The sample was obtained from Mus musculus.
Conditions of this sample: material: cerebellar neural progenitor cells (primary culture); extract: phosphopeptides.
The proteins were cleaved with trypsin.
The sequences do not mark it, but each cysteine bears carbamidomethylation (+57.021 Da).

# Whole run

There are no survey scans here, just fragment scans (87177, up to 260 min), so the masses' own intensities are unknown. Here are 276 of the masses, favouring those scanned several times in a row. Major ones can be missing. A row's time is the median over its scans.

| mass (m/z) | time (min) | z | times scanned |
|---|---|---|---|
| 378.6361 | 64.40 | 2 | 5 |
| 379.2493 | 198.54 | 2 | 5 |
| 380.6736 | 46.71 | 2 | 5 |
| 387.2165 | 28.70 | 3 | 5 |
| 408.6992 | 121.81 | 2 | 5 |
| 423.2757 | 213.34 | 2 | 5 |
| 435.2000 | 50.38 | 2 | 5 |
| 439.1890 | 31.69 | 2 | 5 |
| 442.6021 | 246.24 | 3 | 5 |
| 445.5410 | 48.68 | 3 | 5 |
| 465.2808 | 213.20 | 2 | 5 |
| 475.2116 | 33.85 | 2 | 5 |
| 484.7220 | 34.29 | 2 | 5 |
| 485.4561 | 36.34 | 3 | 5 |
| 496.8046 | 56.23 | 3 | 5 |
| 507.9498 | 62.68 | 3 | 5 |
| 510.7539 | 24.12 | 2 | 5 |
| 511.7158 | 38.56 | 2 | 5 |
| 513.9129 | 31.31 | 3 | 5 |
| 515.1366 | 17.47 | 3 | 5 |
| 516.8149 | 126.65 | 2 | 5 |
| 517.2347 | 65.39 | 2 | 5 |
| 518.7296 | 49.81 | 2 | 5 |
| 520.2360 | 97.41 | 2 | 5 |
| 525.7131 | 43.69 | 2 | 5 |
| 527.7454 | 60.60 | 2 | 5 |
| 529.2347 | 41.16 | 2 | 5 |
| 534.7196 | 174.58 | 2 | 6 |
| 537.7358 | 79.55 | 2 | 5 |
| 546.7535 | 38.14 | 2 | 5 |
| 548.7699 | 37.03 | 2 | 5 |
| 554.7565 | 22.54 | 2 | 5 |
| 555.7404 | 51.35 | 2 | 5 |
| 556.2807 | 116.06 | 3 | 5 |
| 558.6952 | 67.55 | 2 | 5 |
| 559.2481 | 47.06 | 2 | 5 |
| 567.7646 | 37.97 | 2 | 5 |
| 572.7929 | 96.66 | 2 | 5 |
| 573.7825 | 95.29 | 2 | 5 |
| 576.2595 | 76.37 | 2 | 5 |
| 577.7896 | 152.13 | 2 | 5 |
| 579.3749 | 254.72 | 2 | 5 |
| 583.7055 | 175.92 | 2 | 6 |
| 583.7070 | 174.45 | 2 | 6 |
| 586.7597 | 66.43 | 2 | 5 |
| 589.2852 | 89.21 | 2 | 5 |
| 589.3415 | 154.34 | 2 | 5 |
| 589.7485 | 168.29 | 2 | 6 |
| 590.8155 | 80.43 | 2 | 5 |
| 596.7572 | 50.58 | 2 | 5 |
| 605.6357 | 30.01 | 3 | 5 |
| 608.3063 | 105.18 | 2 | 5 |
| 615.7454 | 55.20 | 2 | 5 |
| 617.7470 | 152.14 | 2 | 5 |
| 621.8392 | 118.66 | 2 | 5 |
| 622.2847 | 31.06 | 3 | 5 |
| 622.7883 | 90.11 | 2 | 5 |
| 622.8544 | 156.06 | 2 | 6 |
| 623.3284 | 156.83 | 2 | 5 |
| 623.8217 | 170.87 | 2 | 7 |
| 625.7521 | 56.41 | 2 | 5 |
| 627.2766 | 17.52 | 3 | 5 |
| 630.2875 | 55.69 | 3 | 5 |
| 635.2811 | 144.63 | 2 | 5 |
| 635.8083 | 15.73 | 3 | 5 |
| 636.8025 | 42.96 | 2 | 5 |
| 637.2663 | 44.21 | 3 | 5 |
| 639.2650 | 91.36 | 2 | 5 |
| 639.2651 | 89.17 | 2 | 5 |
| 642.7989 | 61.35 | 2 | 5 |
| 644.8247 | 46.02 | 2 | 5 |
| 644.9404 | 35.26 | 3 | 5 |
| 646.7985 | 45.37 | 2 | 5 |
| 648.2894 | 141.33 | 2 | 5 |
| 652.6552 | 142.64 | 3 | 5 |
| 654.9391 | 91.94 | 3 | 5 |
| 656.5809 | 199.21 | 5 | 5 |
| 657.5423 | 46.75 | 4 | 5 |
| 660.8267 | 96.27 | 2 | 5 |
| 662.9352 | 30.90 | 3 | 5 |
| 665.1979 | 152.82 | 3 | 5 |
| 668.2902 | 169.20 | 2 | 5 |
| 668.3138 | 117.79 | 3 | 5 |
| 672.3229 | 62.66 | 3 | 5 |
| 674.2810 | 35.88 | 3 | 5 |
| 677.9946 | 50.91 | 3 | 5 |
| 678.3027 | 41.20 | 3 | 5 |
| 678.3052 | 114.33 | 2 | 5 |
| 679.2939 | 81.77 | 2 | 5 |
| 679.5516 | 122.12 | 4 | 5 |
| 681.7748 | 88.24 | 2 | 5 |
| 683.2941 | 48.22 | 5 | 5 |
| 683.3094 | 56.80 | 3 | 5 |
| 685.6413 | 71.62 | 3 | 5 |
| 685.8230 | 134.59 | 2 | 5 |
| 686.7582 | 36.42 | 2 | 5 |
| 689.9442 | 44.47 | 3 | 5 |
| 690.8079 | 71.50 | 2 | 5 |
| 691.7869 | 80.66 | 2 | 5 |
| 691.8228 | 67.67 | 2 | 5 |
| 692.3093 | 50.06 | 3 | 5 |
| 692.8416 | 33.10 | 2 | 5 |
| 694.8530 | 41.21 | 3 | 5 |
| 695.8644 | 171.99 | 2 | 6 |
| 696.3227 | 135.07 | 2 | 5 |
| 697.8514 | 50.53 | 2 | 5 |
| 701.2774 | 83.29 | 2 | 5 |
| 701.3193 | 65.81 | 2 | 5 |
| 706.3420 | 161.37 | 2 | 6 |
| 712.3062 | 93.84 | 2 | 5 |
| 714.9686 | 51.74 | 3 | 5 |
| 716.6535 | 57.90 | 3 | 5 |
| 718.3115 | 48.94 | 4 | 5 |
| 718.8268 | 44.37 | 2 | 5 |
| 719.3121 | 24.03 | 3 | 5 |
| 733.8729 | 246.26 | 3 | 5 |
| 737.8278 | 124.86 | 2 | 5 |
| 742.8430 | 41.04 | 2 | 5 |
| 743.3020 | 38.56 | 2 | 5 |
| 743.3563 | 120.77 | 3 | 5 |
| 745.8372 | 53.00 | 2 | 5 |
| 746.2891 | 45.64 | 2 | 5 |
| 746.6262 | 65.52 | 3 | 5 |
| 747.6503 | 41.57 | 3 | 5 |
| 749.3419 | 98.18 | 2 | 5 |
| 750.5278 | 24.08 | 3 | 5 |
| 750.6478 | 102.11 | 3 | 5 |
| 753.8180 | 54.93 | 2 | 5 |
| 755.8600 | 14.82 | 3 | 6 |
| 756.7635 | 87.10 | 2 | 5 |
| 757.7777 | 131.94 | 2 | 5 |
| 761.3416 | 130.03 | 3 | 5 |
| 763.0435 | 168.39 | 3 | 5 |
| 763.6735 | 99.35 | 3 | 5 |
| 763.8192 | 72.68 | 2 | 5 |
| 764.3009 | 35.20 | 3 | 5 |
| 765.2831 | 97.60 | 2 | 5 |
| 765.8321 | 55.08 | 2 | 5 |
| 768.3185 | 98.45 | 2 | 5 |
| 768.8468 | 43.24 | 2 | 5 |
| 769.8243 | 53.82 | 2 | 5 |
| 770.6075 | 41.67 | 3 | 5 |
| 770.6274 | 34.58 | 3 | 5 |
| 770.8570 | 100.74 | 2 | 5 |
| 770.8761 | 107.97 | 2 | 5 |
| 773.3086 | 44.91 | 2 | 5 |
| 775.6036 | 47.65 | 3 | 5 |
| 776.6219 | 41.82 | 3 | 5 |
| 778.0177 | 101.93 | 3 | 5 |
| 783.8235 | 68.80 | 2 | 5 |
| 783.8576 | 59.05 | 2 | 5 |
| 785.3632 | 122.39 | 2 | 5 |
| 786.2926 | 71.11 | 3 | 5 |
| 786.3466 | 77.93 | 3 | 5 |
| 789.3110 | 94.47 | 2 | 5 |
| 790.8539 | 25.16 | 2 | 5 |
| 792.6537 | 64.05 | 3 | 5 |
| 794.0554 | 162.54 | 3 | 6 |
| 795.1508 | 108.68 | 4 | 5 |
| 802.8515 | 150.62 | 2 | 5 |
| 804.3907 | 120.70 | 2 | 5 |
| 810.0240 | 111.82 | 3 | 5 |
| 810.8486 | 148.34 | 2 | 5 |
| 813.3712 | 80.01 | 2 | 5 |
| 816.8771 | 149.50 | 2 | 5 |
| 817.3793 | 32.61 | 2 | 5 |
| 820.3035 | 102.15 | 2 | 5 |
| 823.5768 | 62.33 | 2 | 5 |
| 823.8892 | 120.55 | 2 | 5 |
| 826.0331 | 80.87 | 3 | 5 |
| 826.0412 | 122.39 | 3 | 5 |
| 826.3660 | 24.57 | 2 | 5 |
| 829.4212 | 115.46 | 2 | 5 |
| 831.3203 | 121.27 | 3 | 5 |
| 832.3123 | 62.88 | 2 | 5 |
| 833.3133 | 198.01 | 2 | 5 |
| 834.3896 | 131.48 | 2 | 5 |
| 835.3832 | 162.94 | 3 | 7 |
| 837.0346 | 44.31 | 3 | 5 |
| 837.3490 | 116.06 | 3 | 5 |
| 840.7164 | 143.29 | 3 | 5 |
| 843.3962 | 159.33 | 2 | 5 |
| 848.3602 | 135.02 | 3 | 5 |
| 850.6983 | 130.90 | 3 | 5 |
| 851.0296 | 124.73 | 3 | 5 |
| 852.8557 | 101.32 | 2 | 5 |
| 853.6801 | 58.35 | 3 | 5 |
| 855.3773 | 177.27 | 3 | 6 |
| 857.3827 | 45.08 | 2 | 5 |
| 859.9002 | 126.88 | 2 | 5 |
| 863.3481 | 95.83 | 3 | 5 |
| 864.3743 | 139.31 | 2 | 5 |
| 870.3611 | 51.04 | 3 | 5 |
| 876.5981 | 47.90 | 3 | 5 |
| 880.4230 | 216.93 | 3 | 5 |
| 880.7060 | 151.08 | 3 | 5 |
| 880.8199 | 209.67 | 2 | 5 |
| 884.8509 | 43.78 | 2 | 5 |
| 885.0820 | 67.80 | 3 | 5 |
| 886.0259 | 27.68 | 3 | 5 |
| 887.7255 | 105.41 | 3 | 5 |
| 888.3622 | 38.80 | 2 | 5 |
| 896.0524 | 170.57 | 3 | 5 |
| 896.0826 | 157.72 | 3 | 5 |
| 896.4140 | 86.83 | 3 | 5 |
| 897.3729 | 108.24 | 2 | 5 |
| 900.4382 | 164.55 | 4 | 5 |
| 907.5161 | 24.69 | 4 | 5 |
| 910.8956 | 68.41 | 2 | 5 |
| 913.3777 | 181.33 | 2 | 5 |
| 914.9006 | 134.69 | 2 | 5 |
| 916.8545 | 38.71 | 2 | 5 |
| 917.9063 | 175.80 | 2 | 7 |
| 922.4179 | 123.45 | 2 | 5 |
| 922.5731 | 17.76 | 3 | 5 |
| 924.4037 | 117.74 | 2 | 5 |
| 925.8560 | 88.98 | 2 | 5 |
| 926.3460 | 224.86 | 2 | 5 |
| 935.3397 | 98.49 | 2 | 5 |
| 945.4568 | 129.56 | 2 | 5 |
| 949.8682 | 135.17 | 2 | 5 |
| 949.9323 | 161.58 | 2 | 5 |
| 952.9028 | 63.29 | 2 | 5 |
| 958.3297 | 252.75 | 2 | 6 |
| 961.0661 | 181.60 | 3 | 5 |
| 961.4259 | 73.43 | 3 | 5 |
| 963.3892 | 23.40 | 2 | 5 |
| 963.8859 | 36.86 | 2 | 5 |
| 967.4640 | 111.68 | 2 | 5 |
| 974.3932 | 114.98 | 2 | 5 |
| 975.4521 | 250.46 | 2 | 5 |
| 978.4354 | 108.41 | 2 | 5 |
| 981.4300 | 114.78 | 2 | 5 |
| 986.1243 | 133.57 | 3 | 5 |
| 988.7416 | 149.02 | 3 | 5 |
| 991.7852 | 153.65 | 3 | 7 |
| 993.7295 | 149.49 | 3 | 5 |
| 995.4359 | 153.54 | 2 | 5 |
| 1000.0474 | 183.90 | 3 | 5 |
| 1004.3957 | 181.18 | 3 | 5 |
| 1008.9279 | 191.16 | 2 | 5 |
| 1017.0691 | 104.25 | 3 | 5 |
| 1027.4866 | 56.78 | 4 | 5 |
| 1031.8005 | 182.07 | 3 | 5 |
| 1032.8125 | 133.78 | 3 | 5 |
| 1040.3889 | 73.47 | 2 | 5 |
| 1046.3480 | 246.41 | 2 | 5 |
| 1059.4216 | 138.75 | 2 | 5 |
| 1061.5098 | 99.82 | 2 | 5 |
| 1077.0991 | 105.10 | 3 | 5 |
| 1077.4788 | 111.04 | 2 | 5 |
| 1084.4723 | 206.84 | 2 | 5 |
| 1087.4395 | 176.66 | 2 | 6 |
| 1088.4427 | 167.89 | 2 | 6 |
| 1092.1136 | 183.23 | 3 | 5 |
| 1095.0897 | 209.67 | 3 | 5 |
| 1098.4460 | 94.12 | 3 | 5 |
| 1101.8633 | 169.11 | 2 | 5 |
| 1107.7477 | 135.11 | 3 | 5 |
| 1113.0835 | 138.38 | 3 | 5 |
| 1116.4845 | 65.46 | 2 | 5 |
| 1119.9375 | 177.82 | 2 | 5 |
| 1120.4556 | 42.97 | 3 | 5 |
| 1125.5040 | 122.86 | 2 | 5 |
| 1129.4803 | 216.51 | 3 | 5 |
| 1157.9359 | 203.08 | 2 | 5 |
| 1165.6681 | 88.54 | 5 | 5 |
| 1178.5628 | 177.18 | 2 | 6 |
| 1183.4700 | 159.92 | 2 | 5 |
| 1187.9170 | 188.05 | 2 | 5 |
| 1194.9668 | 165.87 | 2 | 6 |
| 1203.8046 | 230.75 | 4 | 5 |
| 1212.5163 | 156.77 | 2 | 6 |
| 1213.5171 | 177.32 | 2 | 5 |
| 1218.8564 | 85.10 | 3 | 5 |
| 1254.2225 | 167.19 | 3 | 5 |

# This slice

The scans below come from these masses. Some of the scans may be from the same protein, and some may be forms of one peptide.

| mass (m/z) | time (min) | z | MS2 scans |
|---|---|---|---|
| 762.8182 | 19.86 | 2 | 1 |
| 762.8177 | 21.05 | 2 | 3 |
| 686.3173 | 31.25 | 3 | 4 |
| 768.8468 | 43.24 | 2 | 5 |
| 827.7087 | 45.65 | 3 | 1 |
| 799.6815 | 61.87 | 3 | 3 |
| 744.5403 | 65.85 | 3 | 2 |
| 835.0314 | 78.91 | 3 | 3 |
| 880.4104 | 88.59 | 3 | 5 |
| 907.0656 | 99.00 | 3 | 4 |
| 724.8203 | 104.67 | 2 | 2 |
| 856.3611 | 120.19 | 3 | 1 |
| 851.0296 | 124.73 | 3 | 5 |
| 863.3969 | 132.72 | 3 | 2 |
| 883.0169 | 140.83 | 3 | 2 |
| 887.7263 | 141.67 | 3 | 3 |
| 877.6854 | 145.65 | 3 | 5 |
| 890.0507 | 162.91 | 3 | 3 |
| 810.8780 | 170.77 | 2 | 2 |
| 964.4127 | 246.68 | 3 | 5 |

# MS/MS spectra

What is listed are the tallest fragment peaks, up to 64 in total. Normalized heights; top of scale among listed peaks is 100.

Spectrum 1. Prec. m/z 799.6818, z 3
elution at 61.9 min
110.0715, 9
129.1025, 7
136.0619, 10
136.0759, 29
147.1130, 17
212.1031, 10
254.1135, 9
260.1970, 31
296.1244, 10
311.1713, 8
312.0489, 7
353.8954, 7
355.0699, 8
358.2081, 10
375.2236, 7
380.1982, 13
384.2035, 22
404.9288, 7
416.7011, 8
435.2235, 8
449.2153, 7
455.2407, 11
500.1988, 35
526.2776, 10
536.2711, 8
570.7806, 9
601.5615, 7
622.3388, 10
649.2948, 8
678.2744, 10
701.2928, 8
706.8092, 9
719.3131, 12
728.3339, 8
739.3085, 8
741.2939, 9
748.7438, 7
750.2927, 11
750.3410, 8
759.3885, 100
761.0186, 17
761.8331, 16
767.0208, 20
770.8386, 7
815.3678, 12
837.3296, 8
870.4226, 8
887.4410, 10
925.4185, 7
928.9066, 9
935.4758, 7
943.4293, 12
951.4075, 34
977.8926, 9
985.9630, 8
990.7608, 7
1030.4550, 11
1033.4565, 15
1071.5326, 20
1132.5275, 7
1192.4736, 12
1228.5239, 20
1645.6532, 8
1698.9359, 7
Identified fragments: 147.1130 -> y1+; 260.1970 -> y2+; 375.2236 -> y3+; 759.3885 -> y7+; 380.1982 -> y7++; 887.4410 -> y8+; 1071.5326 -> y10+; 536.2711 -> y10++; 384.2035 -> b3+; 455.2407 -> b4+; 526.2776 -> b5+; 728.3339 -> b7+; 815.3678 -> b8+; 943.4293 -> b9+; 1030.4550 -> b10+; 129.1025 -> y1-H2O+; 870.4226 -> y8-NH3+; 435.2235 -> y8-H2O++; 570.7806 -> y11-H3PO4++; 925.4185 -> b9-H2O+; 1228.5239 -> b12-H3PO4+; 706.8092 -> b14-H3PO4++; 770.8386 -> b15-H3PO4++; 767.0208 -> p-H3PO4+++; 500.1988 -> int(PSEAD); 110.0715 -> immonium H
Top candidate: FVHAADSSQSES(+79.97)PSQPSEADIK
Probability: 98%

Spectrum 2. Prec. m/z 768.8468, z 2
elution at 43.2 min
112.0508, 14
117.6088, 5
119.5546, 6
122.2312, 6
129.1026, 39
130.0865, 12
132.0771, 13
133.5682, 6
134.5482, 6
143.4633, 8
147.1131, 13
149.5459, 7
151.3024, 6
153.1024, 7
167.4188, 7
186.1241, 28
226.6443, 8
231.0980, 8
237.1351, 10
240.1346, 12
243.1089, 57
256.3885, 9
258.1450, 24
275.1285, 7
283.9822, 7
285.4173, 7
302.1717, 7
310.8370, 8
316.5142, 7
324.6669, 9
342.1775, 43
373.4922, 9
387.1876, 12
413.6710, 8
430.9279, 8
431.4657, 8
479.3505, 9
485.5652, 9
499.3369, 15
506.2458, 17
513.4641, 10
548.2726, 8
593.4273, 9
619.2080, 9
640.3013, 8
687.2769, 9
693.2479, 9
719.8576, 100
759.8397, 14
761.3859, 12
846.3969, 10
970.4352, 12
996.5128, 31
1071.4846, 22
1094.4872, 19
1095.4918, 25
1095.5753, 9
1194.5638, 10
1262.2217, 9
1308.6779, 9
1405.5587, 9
Identified fragments: 147.1131 -> y1+; 506.2458 -> y4+; 970.4352 -> y8+; 1071.4846 -> y9+; 186.1241 -> b2+; 129.1026 -> y1-H2O+; 130.0865 -> y1-NH3+; 258.1450 -> y2-H2O+; 387.1876 -> y3-H2O+; 761.3859 -> b7-H3PO4+; 687.2769 -> b12-NH3++; 719.8576 -> p-H3PO4++; 759.8397 -> p-H2O++
Top candidate: KGS(+79.97)ITEYTATEEK
Probability: 98%

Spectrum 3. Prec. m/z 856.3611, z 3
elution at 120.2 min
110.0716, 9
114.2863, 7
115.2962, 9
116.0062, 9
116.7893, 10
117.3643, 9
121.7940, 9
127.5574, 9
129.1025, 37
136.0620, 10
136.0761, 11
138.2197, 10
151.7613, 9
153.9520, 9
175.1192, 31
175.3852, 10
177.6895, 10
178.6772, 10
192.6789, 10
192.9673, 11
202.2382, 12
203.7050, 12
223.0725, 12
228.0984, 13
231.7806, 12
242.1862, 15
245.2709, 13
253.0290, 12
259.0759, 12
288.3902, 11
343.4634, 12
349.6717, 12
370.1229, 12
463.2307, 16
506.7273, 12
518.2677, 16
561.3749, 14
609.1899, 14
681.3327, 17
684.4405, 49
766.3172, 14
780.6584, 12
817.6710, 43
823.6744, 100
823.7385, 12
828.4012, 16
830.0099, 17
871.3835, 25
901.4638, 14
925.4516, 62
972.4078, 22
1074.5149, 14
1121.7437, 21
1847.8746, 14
Identified fragments: 175.1192 -> y1+; 518.2677 -> y5+; 681.3327 -> y6+; 828.4012 -> y7+; 925.4516 -> y8+; 463.2307 -> y8++; 242.1862 -> b2+; 136.0761 -> immonium Y
Top candidate: LKSVEDEM(+15.99)DS(+79.97)PGEEPFYTGQGR
Probability: 75%
Competing matches: LKS(+79.97)VEDEM(+15.99)DSPGEEPFYTGQGR [15%]
The doubt is over which residue is modified.

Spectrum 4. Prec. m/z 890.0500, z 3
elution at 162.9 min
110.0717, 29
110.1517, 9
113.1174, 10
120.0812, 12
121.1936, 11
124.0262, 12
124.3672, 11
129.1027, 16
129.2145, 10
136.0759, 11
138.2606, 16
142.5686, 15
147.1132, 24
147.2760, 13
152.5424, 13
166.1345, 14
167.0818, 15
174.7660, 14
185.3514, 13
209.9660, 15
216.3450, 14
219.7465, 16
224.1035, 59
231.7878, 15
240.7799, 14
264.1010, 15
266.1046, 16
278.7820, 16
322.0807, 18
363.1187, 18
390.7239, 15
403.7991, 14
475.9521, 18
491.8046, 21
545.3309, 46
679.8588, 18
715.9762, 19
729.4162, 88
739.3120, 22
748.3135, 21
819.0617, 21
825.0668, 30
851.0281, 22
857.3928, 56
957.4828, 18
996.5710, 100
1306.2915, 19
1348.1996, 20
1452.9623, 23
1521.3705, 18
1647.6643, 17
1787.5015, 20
Identified fragments: 147.1132 -> y1+; 545.3309 -> y5+; 729.4162 -> y7+; 996.5710 -> y10+; 322.0807 -> b3+; 129.1027 -> y1-H2O+; 167.0818 -> b2-H3PO4+; 224.1035 -> b3-H3PO4+; 857.3928 -> p-H3PO4+++; 110.0717 -> immonium H
Top candidate: S(+79.97)PGSGSQS(+79.97)SGWHEVEPGLPSPSTLK
Probability: 30%
Competing matches: S(+79.97)PGSGS(+79.97)QSSGWHEVEPGLPSPSTLK [25%]; S(+79.97)PGSGSQSS(+79.97)GWHEVEPGLPSPSTLK [20%]; S(+79.97)PGS(+79.97)GSQSSGWHEVEPGLPSPSTLK [15%]
The doubt is over which residue is modified.

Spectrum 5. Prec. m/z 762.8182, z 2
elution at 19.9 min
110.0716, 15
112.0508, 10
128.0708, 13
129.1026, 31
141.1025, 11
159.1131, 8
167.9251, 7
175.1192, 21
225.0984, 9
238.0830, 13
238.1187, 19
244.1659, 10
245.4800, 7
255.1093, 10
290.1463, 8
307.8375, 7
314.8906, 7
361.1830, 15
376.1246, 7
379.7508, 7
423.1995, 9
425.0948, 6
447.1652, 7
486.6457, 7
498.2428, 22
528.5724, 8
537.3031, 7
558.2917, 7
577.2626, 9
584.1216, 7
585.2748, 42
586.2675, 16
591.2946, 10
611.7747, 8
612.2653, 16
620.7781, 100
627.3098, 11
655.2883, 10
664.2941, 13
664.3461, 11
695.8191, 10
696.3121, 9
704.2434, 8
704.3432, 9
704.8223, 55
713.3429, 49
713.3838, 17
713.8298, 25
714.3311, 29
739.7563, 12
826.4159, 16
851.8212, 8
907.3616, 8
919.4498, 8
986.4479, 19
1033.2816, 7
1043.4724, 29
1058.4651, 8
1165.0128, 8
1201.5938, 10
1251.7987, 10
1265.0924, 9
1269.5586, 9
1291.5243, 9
Identified fragments: 175.1192 -> y1+; 290.1463 -> y2+; 361.1830 -> y3+; 498.2428 -> y4+; 585.2748 -> y5+; 826.4159 -> y7+; 986.4479 -> y8+; 1043.4724 -> y9+; 586.2675 -> y10++; 696.3121 -> y6-NH3+; 577.2626 -> y10-H2O++; 620.7781 -> y11-H3PO4++; 664.2941 -> y12-H3PO4++; 714.3311 -> b7-H3PO4+; 159.1131 -> a2+; 713.8298 -> p-H3PO4++; 225.0984 -> int(SH); 110.0716 -> immonium H
Top candidate: VSS(+79.97)QGCLQSHADR
Probability: 90%
Competing matches: VS(+79.97)SQGCLQSHADR [5%]
The doubt is over which residue is modified.

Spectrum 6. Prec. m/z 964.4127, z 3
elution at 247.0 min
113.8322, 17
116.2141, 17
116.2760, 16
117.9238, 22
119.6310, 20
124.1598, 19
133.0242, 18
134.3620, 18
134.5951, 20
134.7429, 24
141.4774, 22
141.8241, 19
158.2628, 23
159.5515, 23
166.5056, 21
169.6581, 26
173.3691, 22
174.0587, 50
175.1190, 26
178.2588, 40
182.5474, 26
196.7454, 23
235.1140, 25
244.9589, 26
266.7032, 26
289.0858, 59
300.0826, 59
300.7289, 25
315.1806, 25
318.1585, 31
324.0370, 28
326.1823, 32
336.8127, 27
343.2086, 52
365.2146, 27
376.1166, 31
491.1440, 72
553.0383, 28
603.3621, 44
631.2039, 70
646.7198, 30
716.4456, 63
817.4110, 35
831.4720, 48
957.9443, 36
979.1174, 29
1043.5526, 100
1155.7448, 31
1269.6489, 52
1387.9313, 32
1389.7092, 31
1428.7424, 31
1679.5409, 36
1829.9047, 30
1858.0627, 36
Identified fragments: 175.1190 -> y1+; 343.2086 -> y3+; 603.3621 -> y5+; 716.4456 -> y6+; 831.4720 -> y7+; 1043.5526 -> y9+; 1269.6489 -> y11+; 174.0587 -> b1+; 289.0858 -> b2+; 376.1166 -> b3+; 491.1440 -> b4+; 326.1823 -> y3-NH3+; 631.2039 -> b6-H3PO4+
Top candidate: (+42.01)-MDSDAS(+79.97)LVSSRPSS(+79.97)PEPDDLFLPAR
Probability: 25%
Competing matches: (+42.01)-MDSDASLVSS(+79.97)RPSS(+79.97)PEPDDLFLPAR [20%]; (+42.01)-MDSDASLVSSRPS(+79.97)S(+79.97)PEPDDLFLPAR [15%]; (+42.01)-MDSDASLVS(+79.97)SRPSS(+79.97)PEPDDLFLPAR [15%]
The doubt is over which residue is modified.

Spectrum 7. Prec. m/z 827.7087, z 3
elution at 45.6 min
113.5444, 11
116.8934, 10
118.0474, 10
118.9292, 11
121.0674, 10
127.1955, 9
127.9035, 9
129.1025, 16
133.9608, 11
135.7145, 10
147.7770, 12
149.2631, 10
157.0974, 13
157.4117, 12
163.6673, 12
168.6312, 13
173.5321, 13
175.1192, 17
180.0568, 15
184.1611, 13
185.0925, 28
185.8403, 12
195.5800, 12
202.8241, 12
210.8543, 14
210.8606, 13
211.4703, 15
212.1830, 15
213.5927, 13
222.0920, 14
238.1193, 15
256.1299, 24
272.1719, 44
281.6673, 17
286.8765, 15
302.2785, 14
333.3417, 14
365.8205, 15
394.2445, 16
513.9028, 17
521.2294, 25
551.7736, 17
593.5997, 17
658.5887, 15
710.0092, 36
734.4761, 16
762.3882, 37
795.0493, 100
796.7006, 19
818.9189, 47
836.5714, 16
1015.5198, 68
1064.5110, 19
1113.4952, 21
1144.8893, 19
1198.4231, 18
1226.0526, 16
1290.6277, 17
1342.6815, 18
Identified fragments: 175.1192 -> y1+; 272.1719 -> y2+; 521.2294 -> y9++; 1113.4952 -> y19++; 185.0925 -> b2+; 256.1299 -> b3+; 818.9189 -> y15-H3PO4++; 1064.5110 -> y19-H3PO4++; 238.1193 -> b3-H2O+; 1342.6815 -> b13-H3PO4+; 157.0974 -> a2+; 795.0493 -> p-H3PO4+++
Top candidate: SPAPVQS(+79.97)PRPQSQPPHSSPS(+79.97)PR
Probability: 60%
Competing matches: SPAPVQS(+79.97)PRPQSQPPHSS(+79.97)PSPR [20%]; SPAPVQS(+79.97)PRPQSQPPHS(+79.97)SPSPR [10%]
The doubt is over which residue is modified.

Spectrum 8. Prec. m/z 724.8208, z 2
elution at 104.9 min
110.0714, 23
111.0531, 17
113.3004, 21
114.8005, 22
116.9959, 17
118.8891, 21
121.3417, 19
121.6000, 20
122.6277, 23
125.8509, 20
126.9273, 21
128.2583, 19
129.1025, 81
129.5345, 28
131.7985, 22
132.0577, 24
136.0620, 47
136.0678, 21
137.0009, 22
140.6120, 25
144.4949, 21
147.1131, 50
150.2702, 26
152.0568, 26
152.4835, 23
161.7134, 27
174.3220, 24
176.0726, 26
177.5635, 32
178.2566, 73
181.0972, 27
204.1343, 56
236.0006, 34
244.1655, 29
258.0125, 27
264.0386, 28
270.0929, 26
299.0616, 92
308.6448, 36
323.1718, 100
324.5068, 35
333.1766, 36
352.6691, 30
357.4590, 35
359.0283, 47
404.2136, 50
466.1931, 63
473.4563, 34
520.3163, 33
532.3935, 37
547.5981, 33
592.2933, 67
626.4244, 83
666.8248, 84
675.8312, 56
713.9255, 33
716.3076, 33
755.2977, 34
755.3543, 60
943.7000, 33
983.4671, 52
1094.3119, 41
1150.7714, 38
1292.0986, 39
Identified fragments: 147.1131 -> y1+; 204.1343 -> y2+; 333.1766 -> y3+; 404.2136 -> y4+; 592.2933 -> y6+; 755.3543 -> y7+; 983.4671 -> y9+; 129.1025 -> y1-H2O+; 675.8312 -> p-H3PO4++; 716.3076 -> p-NH3++
Top candidate: QGS(+79.97)LDIYSTAEGK
Probability: 99%

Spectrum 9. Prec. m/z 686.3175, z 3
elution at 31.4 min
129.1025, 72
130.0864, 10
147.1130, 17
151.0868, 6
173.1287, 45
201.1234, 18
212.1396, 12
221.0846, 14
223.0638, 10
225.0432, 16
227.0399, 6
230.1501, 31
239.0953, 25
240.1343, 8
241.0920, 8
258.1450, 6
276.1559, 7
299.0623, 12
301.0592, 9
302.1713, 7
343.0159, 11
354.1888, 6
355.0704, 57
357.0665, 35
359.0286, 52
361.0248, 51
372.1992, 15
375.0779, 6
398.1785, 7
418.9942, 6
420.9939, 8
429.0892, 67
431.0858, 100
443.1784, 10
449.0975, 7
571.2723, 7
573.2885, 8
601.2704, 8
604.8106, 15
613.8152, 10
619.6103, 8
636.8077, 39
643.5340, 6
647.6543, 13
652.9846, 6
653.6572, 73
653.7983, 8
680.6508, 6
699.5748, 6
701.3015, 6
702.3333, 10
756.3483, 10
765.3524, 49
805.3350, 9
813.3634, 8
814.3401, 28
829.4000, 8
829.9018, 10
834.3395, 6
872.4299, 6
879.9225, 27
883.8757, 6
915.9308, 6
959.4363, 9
Identified fragments: 147.1130 -> y1+; 276.1559 -> y2+; 814.3401 -> y13++; 619.6103 -> y15+++; 201.1234 -> b2+; 302.1713 -> b3+; 872.4299 -> b8+; 129.1025 -> y1-H2O+; 130.0864 -> y1-NH3+; 258.1450 -> y2-H2O+; 573.2885 -> y5-H3PO4+; 702.3333 -> y6-H3PO4+; 959.4363 -> y8-H3PO4+; 765.3524 -> y13-H3PO4++; 805.3350 -> y13-H2O++; 829.4000 -> y14-H3PO4++; 879.9225 -> y15-H3PO4++; 173.1287 -> a2+; 653.6572 -> p-H3PO4+++; 443.1784 -> int(PETD); 571.2723 -> int(PETDK); 829.9018 -> y14-H3PO4++ M+1
Top candidate: SLTKPETDKEQES(+79.97)EVEK
Probability: 99%

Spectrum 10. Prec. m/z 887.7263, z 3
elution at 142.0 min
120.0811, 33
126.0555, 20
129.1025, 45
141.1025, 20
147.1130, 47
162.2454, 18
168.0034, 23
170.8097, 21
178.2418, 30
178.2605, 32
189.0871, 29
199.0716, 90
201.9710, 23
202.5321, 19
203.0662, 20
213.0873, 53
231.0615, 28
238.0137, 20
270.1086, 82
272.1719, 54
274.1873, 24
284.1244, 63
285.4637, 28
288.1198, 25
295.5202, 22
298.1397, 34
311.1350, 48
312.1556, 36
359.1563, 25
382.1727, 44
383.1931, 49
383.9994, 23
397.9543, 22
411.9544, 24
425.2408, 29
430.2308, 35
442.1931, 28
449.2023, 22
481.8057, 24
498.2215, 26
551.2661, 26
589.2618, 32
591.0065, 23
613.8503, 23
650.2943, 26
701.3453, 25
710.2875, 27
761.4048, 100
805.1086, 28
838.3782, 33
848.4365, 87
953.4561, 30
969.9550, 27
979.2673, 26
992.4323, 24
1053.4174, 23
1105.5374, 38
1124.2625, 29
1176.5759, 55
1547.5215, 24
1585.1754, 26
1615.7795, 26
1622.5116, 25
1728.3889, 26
Identified fragments: 147.1130 -> y1+; 551.2661 -> y5+; 761.4048 -> y7+; 848.4365 -> y8+; 1105.5374 -> y10+; 1176.5759 -> y11+; 701.3453 -> y13++; 288.1198 -> b3+; 359.1563 -> b4+; 129.1025 -> y1-H2O+; 199.0716 -> b2-H2O+; 270.1086 -> b3-H2O+; 442.1931 -> b5-H2O+; 589.2618 -> b6-H2O+; 189.0871 -> a2+; 120.0811 -> immonium F
Top candidate: DTAATFQSVDGS(+79.97)PQAEQSPLESTSK
Probability: 50%
Competing matches: DTAATFQS(+79.97)VDGSPQAEQSPLESTSK [30%]; DTAAT(+79.97)FQSVDGSPQAEQSPLESTSK [10%]
The doubt is over which residue is modified.

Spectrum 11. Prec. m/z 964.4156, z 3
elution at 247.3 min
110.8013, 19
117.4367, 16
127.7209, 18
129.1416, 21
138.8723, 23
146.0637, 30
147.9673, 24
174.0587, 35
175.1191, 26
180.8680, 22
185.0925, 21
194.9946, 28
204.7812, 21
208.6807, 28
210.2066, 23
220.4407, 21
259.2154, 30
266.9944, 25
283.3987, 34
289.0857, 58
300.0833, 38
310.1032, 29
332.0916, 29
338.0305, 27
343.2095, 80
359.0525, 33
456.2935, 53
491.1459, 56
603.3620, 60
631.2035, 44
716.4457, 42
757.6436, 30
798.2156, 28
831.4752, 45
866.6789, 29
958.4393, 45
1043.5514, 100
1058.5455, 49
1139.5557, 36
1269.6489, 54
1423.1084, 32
Identified fragments: 175.1191 -> y1+; 343.2095 -> y3+; 456.2935 -> y4+; 603.3620 -> y5+; 716.4457 -> y6+; 831.4752 -> y7+; 1043.5514 -> y9+; 1269.6489 -> y11+; 174.0587 -> b1+; 289.0857 -> b2+; 491.1459 -> b4+; 631.2035 -> b6-H3PO4+; 146.0637 -> a1+; 185.0925 -> int(PS)
Top candidate: (+42.01)-MDSDAS(+79.97)LVSSRPSS(+79.97)PEPDDLFLPAR
Probability: 20%
Competing matches: (+42.01)-MDSDASLVSS(+79.97)RPSS(+79.97)PEPDDLFLPAR [20%]; (+42.01)-MDSDASLVSSRPS(+79.97)S(+79.97)PEPDDLFLPAR [15%]; (+42.01)-MDSDASLVS(+79.97)SRPSS(+79.97)PEPDDLFLPAR [15%]
The doubt is over which residue is modified.

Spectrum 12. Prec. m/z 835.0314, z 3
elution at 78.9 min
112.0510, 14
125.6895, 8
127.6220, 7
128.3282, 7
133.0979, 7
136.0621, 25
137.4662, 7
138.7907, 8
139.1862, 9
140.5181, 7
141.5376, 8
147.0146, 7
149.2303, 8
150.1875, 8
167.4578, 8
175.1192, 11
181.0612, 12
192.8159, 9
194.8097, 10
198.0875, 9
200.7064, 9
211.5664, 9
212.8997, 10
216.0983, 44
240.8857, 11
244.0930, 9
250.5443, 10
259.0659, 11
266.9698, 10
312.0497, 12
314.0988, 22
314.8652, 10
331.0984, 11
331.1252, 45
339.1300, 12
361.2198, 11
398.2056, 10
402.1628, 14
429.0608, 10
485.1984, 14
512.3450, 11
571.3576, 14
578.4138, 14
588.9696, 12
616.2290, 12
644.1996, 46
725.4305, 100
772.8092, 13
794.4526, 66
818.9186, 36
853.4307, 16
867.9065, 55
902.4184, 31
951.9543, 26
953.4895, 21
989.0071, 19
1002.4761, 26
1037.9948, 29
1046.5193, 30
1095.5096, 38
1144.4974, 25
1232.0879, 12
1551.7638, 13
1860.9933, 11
Identified fragments: 175.1192 -> y1+; 361.2198 -> y3+; 571.3576 -> y5+; 725.4305 -> y7+; 867.9065 -> y16++; 1144.4974 -> y21++; 216.0983 -> b2+; 331.1252 -> b3+; 402.1628 -> b4+; 794.4526 -> y8-H3PO4+; 818.9186 -> y16-H3PO4++; 902.4184 -> y17-H3PO4++; 951.9543 -> y18-H3PO4++; 1002.4761 -> y19-H3PO4++; 1037.9948 -> y20-H3PO4++; 1095.5096 -> y21-H3PO4++; 198.0875 -> b2-H2O+; 314.0988 -> b3-NH3+; 485.1984 -> b5-H2O+; 244.0930 -> int(QD)
Top candidate: SQDATVS(+79.97)PGSEQSEKS(+79.97)PGPIVSR
Probability: 98%

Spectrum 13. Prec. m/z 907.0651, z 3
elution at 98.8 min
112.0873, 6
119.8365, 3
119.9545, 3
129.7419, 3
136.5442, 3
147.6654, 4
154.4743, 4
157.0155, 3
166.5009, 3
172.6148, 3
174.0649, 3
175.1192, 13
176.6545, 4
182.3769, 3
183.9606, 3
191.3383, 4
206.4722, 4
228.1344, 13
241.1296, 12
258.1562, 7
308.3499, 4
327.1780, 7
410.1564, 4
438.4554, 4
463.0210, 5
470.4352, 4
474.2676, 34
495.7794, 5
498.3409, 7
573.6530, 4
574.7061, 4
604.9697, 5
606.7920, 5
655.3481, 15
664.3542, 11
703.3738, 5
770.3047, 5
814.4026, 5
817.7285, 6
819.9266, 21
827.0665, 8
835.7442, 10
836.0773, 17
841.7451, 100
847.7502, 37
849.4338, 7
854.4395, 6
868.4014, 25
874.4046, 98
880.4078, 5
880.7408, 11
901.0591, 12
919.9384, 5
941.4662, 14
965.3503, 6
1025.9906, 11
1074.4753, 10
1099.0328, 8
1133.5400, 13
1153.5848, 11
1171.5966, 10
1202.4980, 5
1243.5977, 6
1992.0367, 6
Identified fragments: 175.1192 -> y1+; 474.2676 -> y4+; 703.3738 -> y7+; 1171.5966 -> y11+; 664.3542 -> y12++; 819.9266 -> y15++; 258.1562 -> b2+; 814.4026 -> y8-H2O+; 1153.5848 -> y11-H2O+; 655.3481 -> y12-H2O++; 854.4395 -> y16-H3PO4++; 941.4662 -> y18-H3PO4++; 1099.0328 -> y20-H3PO4++; 241.1296 -> b2-NH3+; 327.1780 -> b3-H3PO4+; 1074.4753 -> b19-H3PO4++; 874.4046 -> p-H3PO4+++; 901.0591 -> p-H2O+++; 112.0873 -> immonium R-NH3
Top candidate: TRS(+79.97)WESSS(+79.97)PVDRPELEAASPTTR
Probability: 80%

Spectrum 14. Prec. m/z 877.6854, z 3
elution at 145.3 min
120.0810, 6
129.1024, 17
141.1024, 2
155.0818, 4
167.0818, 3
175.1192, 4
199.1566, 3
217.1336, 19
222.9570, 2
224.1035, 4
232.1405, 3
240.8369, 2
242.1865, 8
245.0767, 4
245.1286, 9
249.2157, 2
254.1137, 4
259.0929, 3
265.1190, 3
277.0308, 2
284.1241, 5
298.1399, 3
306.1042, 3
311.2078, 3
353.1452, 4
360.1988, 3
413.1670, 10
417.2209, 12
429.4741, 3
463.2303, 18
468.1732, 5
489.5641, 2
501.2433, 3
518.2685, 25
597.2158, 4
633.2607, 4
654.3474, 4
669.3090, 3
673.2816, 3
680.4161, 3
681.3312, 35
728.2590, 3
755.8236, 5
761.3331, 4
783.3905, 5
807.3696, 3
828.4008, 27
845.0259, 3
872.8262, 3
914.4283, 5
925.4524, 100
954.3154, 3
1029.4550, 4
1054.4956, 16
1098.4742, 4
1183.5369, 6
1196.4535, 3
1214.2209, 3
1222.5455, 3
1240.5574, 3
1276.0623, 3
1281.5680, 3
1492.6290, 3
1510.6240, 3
Identified fragments: 175.1192 -> y1+; 232.1405 -> y2+; 360.1988 -> y3+; 417.2209 -> y4+; 518.2685 -> y5+; 681.3312 -> y6+; 828.4008 -> y7+; 925.4524 -> y8+; 463.2303 -> y8++; 1054.4956 -> y9+; 1183.5369 -> y10+; 1240.5574 -> y11+; 669.3090 -> y12++; 242.1865 -> b2+; 501.2433 -> y5-NH3+; 1222.5455 -> y11-H2O+; 761.3331 -> y14-H3PO4++; 311.2078 -> b3-H3PO4+; 654.3474 -> b6-H3PO4+; 783.3905 -> b7-H3PO4+; 914.4283 -> b8-H3PO4+; 1029.4550 -> b9-H3PO4+; 1196.4535 -> b10-H3PO4+; 845.0259 -> p-H3PO4+++; 155.0818 -> int(PG); 217.1336 -> int(PF-CO); 245.0767 -> int(ED); 245.1286 -> int(PF); 259.0929 -> int(EE); 265.1190 -> int(YT); 284.1241 -> int(PGE); 413.1670 -> int(PGEE); 120.0810 -> immonium F
Top candidate: LKS(+79.97)VEDEMDS(+79.97)PGEEPFYTGQGR
Probability: 99%

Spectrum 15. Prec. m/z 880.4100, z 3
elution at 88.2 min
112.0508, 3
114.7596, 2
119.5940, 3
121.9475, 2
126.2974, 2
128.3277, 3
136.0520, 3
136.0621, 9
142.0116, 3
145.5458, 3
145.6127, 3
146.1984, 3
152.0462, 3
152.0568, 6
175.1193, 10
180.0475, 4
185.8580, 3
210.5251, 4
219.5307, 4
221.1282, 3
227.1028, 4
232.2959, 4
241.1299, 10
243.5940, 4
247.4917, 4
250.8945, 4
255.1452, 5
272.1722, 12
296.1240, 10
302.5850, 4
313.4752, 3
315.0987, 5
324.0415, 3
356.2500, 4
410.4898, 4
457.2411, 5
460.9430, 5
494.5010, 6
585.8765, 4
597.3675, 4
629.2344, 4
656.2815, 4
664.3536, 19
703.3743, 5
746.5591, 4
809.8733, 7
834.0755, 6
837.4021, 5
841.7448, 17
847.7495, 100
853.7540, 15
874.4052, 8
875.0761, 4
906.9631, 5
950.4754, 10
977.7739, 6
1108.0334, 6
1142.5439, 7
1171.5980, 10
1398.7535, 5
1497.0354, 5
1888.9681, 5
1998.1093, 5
Identified fragments: 175.1193 -> y1+; 703.3743 -> y7+; 1171.5980 -> y11+; 664.3536 -> y12++; 906.9631 -> y17++; 950.4754 -> y18++; 1108.0334 -> y20++; 457.2411 -> y4-NH3+; 1142.5439 -> y21-H3PO4++; 241.1299 -> b2-NH3+; 847.7495 -> p-H3PO4+++; 874.4052 -> p-H2O+++; 227.1028 -> int(PE)
Top candidate: TRS(+79.97)WESSSPVDRPELEAASPTTR
Probability: 85%

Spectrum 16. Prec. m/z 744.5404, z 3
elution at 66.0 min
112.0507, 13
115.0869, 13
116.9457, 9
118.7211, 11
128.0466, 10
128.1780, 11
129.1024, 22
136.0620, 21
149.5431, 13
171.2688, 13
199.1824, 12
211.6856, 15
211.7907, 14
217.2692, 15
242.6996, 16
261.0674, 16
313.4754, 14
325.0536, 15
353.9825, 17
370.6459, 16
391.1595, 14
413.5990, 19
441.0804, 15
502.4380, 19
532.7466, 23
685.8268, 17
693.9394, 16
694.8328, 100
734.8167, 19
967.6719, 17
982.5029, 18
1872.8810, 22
Identified fragments: no assignments
Top candidate: no confident match

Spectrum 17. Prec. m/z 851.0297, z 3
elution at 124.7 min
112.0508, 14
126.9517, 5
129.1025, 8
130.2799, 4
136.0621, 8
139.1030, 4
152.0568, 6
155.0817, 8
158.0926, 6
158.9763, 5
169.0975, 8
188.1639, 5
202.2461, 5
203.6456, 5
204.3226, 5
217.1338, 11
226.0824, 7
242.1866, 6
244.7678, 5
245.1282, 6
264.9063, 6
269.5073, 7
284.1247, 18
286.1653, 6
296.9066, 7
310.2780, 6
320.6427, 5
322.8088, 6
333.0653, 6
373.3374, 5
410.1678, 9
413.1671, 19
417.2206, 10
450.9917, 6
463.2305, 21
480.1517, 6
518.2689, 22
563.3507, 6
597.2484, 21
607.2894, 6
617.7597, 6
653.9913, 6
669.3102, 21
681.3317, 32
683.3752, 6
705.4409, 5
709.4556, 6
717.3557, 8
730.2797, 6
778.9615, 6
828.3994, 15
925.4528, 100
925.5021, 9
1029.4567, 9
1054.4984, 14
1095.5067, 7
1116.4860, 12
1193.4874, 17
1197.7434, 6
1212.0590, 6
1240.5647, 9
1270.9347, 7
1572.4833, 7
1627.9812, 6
Compared with scan 14, the neutral mass is about 79.97 Da lighter. Shared peaks include that scan's y5+, y6+, y7+, y8+, y8++, y9+, y11+ and y12++.
Identified fragments: 417.2206 -> y4+; 518.2689 -> y5+; 681.3317 -> y6+; 828.3994 -> y7+; 925.4528 -> y8+; 463.2305 -> y8++; 1054.4984 -> y9+; 1240.5647 -> y11+; 669.3102 -> y12++; 242.1866 -> b2+; 158.0926 -> y1-NH3+; 1029.4567 -> b9-H3PO4+; 1116.4860 -> b10-H3PO4+; 155.0817 -> int(PG); 217.1338 -> int(PF-CO); 245.1282 -> int(PF); 284.1247 -> int(PGE); 413.1671 -> int(PGEE)
Top candidate: LKS(+79.97)VEDEMDSPGEEPFYTGQGR
Probability: 50%
Competing matches: LKSVEDEMDS(+79.97)PGEEPFYTGQGR [35%]
The doubt is over which residue is modified.

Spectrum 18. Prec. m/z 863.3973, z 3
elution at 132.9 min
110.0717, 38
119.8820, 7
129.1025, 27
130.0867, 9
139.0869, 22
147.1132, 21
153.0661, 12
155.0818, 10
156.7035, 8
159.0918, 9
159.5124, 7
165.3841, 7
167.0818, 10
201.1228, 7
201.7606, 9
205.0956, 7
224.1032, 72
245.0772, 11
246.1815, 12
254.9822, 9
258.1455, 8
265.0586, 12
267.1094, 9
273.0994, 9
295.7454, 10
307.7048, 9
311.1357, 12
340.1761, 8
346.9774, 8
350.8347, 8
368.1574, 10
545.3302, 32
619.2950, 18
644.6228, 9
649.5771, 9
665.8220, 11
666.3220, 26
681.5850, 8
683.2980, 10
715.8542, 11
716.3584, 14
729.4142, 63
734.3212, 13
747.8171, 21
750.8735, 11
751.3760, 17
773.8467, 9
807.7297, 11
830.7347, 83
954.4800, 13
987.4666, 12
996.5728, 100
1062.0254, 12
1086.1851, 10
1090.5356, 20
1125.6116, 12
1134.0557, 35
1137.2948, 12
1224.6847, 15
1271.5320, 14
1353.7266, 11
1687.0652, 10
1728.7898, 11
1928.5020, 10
Identified fragments: 147.1132 -> y1+; 545.3302 -> y5+; 729.4142 -> y7+; 996.5728 -> y10+; 1125.6116 -> y11+; 1224.6847 -> y12+; 1353.7266 -> y13+; 954.4800 -> y18++; 1062.0254 -> y20++; 1090.5356 -> y21++; 1134.0557 -> y22++; 807.7297 -> y24+++; 265.0586 -> b2+; 129.1025 -> y1-H2O+; 130.0867 -> y1-NH3+; 167.0818 -> b2-H3PO4+; 224.1032 -> b3-H3PO4+; 311.1357 -> b4-H3PO4+; 368.1574 -> b5-H3PO4+; 683.2980 -> b14-H3PO4++; 747.8171 -> b15-H3PO4++; 830.7347 -> p-H3PO4+++; 155.0818 -> int(PG); 267.1094 -> int(HE); 110.0717 -> immonium H; 159.0918 -> immonium W
Top candidate: S(+79.97)PGSGSQSSGWHEVEPGLPSPSTLK
Probability: 99%

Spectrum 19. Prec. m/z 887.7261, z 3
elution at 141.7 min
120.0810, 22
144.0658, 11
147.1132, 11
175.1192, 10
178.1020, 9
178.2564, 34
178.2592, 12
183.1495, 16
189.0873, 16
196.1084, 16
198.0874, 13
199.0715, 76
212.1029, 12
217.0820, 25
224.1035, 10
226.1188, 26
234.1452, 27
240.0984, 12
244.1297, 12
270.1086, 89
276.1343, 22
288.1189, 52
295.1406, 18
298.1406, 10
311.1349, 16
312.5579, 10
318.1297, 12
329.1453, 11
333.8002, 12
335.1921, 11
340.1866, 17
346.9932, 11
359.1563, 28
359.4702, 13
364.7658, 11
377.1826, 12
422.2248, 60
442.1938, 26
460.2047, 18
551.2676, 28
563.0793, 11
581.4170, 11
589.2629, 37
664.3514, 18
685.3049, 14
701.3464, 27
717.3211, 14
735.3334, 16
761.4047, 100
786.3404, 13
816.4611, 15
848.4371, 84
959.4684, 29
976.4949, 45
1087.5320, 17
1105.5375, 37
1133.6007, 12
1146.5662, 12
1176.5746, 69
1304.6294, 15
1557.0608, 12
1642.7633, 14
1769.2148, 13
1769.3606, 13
Identified fragments: 147.1132 -> y1+; 234.1452 -> y2+; 335.1921 -> y3+; 422.2248 -> y4+; 551.2676 -> y5+; 276.1343 -> y5++; 664.3514 -> y6+; 761.4047 -> y7+; 848.4371 -> y8+; 976.4949 -> y9+; 1105.5375 -> y10+; 1176.5746 -> y11+; 1304.6294 -> y12+; 701.3464 -> y13++; 217.0820 -> b2+; 288.1189 -> b3+; 359.1563 -> b4+; 460.2047 -> b5+; 735.3334 -> b7+; 959.4684 -> y9-NH3+; 1087.5320 -> y10-H2O+; 1642.7633 -> y16-H3PO4+; 199.0715 -> b2-H2O+; 270.1086 -> b3-H2O+; 442.1938 -> b5-H2O+; 589.2629 -> b6-H2O+; 717.3211 -> b7-H2O+; 189.0873 -> a2+; 226.1188 -> int(PQ); 244.1297 -> int(TAA); 311.1349 -> int(QAE-H2O); 318.1297 -> int(EST); 329.1453 -> int(QAE); 340.1866 -> int(PLE); 377.1826 -> int(TFQ); 120.0810 -> immonium F
Top candidate: DTAATFQSVDGS(+79.97)PQAEQSPLESTSK
Probability: 80%
Competing matches: DTAATFQS(+79.97)VDGSPQAEQSPLESTSK [15%]
The doubt is over which residue is modified.

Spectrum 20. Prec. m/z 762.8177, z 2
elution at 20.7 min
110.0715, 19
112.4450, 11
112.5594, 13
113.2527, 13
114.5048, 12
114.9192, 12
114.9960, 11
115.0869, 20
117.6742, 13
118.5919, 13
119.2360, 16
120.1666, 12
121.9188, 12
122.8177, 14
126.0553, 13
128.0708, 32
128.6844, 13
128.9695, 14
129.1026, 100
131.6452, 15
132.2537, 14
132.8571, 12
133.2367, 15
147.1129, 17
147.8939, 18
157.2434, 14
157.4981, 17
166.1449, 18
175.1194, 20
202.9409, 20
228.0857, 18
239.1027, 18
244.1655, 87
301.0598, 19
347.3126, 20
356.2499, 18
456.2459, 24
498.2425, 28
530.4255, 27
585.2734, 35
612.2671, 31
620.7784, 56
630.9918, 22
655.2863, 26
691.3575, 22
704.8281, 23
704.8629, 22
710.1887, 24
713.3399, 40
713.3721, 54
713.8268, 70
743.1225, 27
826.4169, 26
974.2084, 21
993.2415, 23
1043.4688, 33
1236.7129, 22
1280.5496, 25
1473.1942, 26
The same precursor as scan 5. Shared peaks include that scan's y1+, y4+, y5+, y7+ and y9+.
Identified fragments: 175.1194 -> y1+; 498.2425 -> y4+; 585.2734 -> y5+; 713.3399 -> y6+; 826.4169 -> y7+; 1043.4688 -> y9+; 620.7784 -> y11-H3PO4++; 713.8268 -> p-H3PO4++; 110.0715 -> immonium H
Top candidate: VSS(+79.97)QGCLQSHADR
Probability: 90%
Competing matches: VS(+79.97)SQGCLQSHADR [10%]
The doubt is over which residue is modified.

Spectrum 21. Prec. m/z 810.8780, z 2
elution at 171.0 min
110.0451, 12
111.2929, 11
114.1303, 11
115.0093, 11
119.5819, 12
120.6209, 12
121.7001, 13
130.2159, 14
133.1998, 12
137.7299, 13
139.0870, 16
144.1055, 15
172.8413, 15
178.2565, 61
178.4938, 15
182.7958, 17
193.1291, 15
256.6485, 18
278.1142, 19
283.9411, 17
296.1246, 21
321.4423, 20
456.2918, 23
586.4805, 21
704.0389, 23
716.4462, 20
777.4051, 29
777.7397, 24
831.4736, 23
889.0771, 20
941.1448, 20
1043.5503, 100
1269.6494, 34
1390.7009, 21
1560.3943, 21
Identified fragments: 456.2918 -> y4+; 716.4462 -> y6+; 831.4736 -> y7+; 1043.5503 -> y9+; 1269.6494 -> y11+
Top candidate: PSS(+79.97)PEPDDLFLPAR
Probability: 55%
Competing matches: PS(+79.97)SPEPDDLFLPAR [20%]
The doubt is over which residue is modified.

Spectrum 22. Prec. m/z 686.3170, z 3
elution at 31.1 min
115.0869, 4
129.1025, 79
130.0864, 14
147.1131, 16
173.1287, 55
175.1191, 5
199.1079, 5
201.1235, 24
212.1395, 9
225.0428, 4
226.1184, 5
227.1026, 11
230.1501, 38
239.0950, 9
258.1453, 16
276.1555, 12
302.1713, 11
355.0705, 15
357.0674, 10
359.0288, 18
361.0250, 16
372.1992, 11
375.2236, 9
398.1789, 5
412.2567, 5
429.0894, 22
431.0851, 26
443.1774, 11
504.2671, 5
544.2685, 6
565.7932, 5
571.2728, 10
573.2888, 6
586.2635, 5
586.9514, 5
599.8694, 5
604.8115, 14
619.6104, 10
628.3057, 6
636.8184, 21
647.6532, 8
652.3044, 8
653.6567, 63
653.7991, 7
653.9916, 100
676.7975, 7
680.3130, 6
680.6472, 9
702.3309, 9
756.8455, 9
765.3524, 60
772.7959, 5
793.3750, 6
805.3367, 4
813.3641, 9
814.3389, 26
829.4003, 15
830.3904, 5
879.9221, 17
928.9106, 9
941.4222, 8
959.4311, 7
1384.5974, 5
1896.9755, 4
Same precursor as scan 9 and at about the same time. Recurring here: that scan's b2+, b3+, y1+, y2+, y13++ and y15+++.
Identified fragments: 147.1131 -> y1+; 276.1555 -> y2+; 375.2236 -> y3+; 504.2671 -> y4+; 814.3389 -> y13++; 928.9106 -> y15++; 619.6104 -> y15+++; 201.1235 -> b2+; 302.1713 -> b3+; 129.1025 -> y1-H2O+; 130.0864 -> y1-NH3+; 258.1453 -> y2-H2O+; 573.2888 -> y5-H3PO4+; 702.3309 -> y6-H3PO4+; 830.3904 -> y7-H3PO4+; 959.4311 -> y8-H3PO4+; 544.2685 -> y9-H3PO4++; 652.3044 -> y11-H3PO4++; 765.3524 -> y13-H3PO4++; 805.3367 -> y13-H2O++; 829.4003 -> y14-H3PO4++; 879.9221 -> y15-H3PO4++; 412.2567 -> b4-H2O+; 173.1287 -> a2+; 653.6567 -> p-H3PO4+++; 680.3130 -> p-H2O+++; 680.6472 -> p-NH3+++; 199.1079 -> int(PE-CO); 212.1395 -> int(TK-H2O); 227.1026 -> int(PE); 230.1501 -> int(TK); 443.1774 -> int(PETD); 571.2728 -> int(PETDK); 653.9916 -> p-H3PO4+++ M+1
Top candidate: SLTKPETDKEQES(+79.97)EVEK
Probability: 99%

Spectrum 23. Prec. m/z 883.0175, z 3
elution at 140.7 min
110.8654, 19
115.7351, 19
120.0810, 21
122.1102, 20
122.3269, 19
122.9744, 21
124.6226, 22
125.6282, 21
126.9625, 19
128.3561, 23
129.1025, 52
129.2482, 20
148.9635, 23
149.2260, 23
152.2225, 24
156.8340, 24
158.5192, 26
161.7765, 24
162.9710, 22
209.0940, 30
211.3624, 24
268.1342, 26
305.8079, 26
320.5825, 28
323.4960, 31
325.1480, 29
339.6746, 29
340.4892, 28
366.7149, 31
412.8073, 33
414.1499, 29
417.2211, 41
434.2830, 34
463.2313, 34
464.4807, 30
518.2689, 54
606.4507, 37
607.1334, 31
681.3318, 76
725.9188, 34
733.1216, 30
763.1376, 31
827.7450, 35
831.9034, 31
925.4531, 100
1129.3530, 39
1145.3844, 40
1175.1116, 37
Compared with scan 14, the neutral mass is about 16.00 Da heavier. The peaks in common include that scan's y4+, y5+, y6+, y8+ and y8++.
Identified fragments: 417.2211 -> y4+; 518.2689 -> y5+; 681.3318 -> y6+; 925.4531 -> y8+; 463.2313 -> y8++; 120.0810 -> immonium F
Top candidate: LKS(+79.97)VEDEM(+15.99)DS(+79.97)PGEEPFYTGQGR
Probability: 60%

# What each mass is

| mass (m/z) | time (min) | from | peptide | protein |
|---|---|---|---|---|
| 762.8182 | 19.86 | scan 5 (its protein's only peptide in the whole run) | VSS(+79.97)QGCLQSHADR (site uncertain) | Atad5 (rests on one peptide) |
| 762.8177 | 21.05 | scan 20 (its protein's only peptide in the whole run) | VSS(+79.97)QGCLQSHADR (site uncertain) | Atad5 (rests on one peptide) |
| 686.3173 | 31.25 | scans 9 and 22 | SLTKPETDKEQES(+79.97)EVEK | Nasp |
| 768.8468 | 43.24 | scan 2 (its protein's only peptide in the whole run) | KGS(+79.97)ITEYTATEEK | Bnip2 (rests on one peptide) |
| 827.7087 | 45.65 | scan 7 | SPAPVQS(+79.97)PRPQSQPPHSSPS(+79.97)PR (site uncertain) | Crebbp |
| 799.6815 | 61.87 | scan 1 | FVHAADSSQSES(+79.97)PSQPSEADIK | Nfia |
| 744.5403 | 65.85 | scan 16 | unassigned | - |
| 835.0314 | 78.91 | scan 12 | SQDATVS(+79.97)PGSEQSEKS(+79.97)PGPIVSR | Zc3hc1 |
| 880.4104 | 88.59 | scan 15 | TRS(+79.97)WESSSPVDRPELEAASPTTR | Zc3hc1 |
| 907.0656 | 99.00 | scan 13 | TRS(+79.97)WESSS(+79.97)PVDRPELEAASPTTR (uncertain) | Zc3hc1, if the peptide is right |
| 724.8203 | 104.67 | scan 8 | QGS(+79.97)LDIYSTAEGK | Shc3 |
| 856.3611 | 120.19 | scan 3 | LKSVEDEM(+15.99)DS(+79.97)PGEEPFYTGQGR (site uncertain) | Nfia |
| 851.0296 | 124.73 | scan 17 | LKS(+79.97)VEDEMDSPGEEPFYTGQGR (site uncertain) | Nfia |
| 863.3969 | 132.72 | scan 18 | S(+79.97)PGSGSQSSGWHEVEPGLPSPSTLK | Nfia |
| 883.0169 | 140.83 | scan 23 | LKS(+79.97)VEDEM(+15.99)DS(+79.97)PGEEPFYTGQGR (uncertain) | Nfia, if the peptide is right |
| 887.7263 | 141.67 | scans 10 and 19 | DTAATFQSVDGS(+79.97)PQAEQSPLESTSK (site uncertain) | Zc3hc1 |
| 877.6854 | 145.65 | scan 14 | LKS(+79.97)VEDEMDS(+79.97)PGEEPFYTGQGR | Nfia |
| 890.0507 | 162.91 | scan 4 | S(+79.97)PGSGSQS(+79.97)SGWHEVEPGLPSPSTLK (site uncertain) | Nfia |
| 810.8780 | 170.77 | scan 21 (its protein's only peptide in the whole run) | PSS(+79.97)PEPDDLFLPAR (uncertain) | Olig2, if the peptide is right (rests on one peptide) |
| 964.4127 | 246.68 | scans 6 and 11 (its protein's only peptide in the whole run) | (+42.01)-MDSDAS(+79.97)LVSSRPSS(+79.97)PEPDDLFLPAR (only a guess) | Olig2, if the peptide is right (rests on one peptide) |

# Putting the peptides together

- Scans 1, 3, 4, 14, 17 and 18: 3 peptides of Nuclear factor 1 A-type (Nfia, Q02780). These scans cover residues 205-226 and 301-347 of its 532 residues. Scan 23 may belong here too.
- Scans 10, 12, 15 and 19: 3 peptides of Zinc finger C3HC-type protein 1 (Zc3hc1, Q80YV2). These scans cover residues 51-75 and 328-373 of its 501 residues. Scan 13 may belong here too.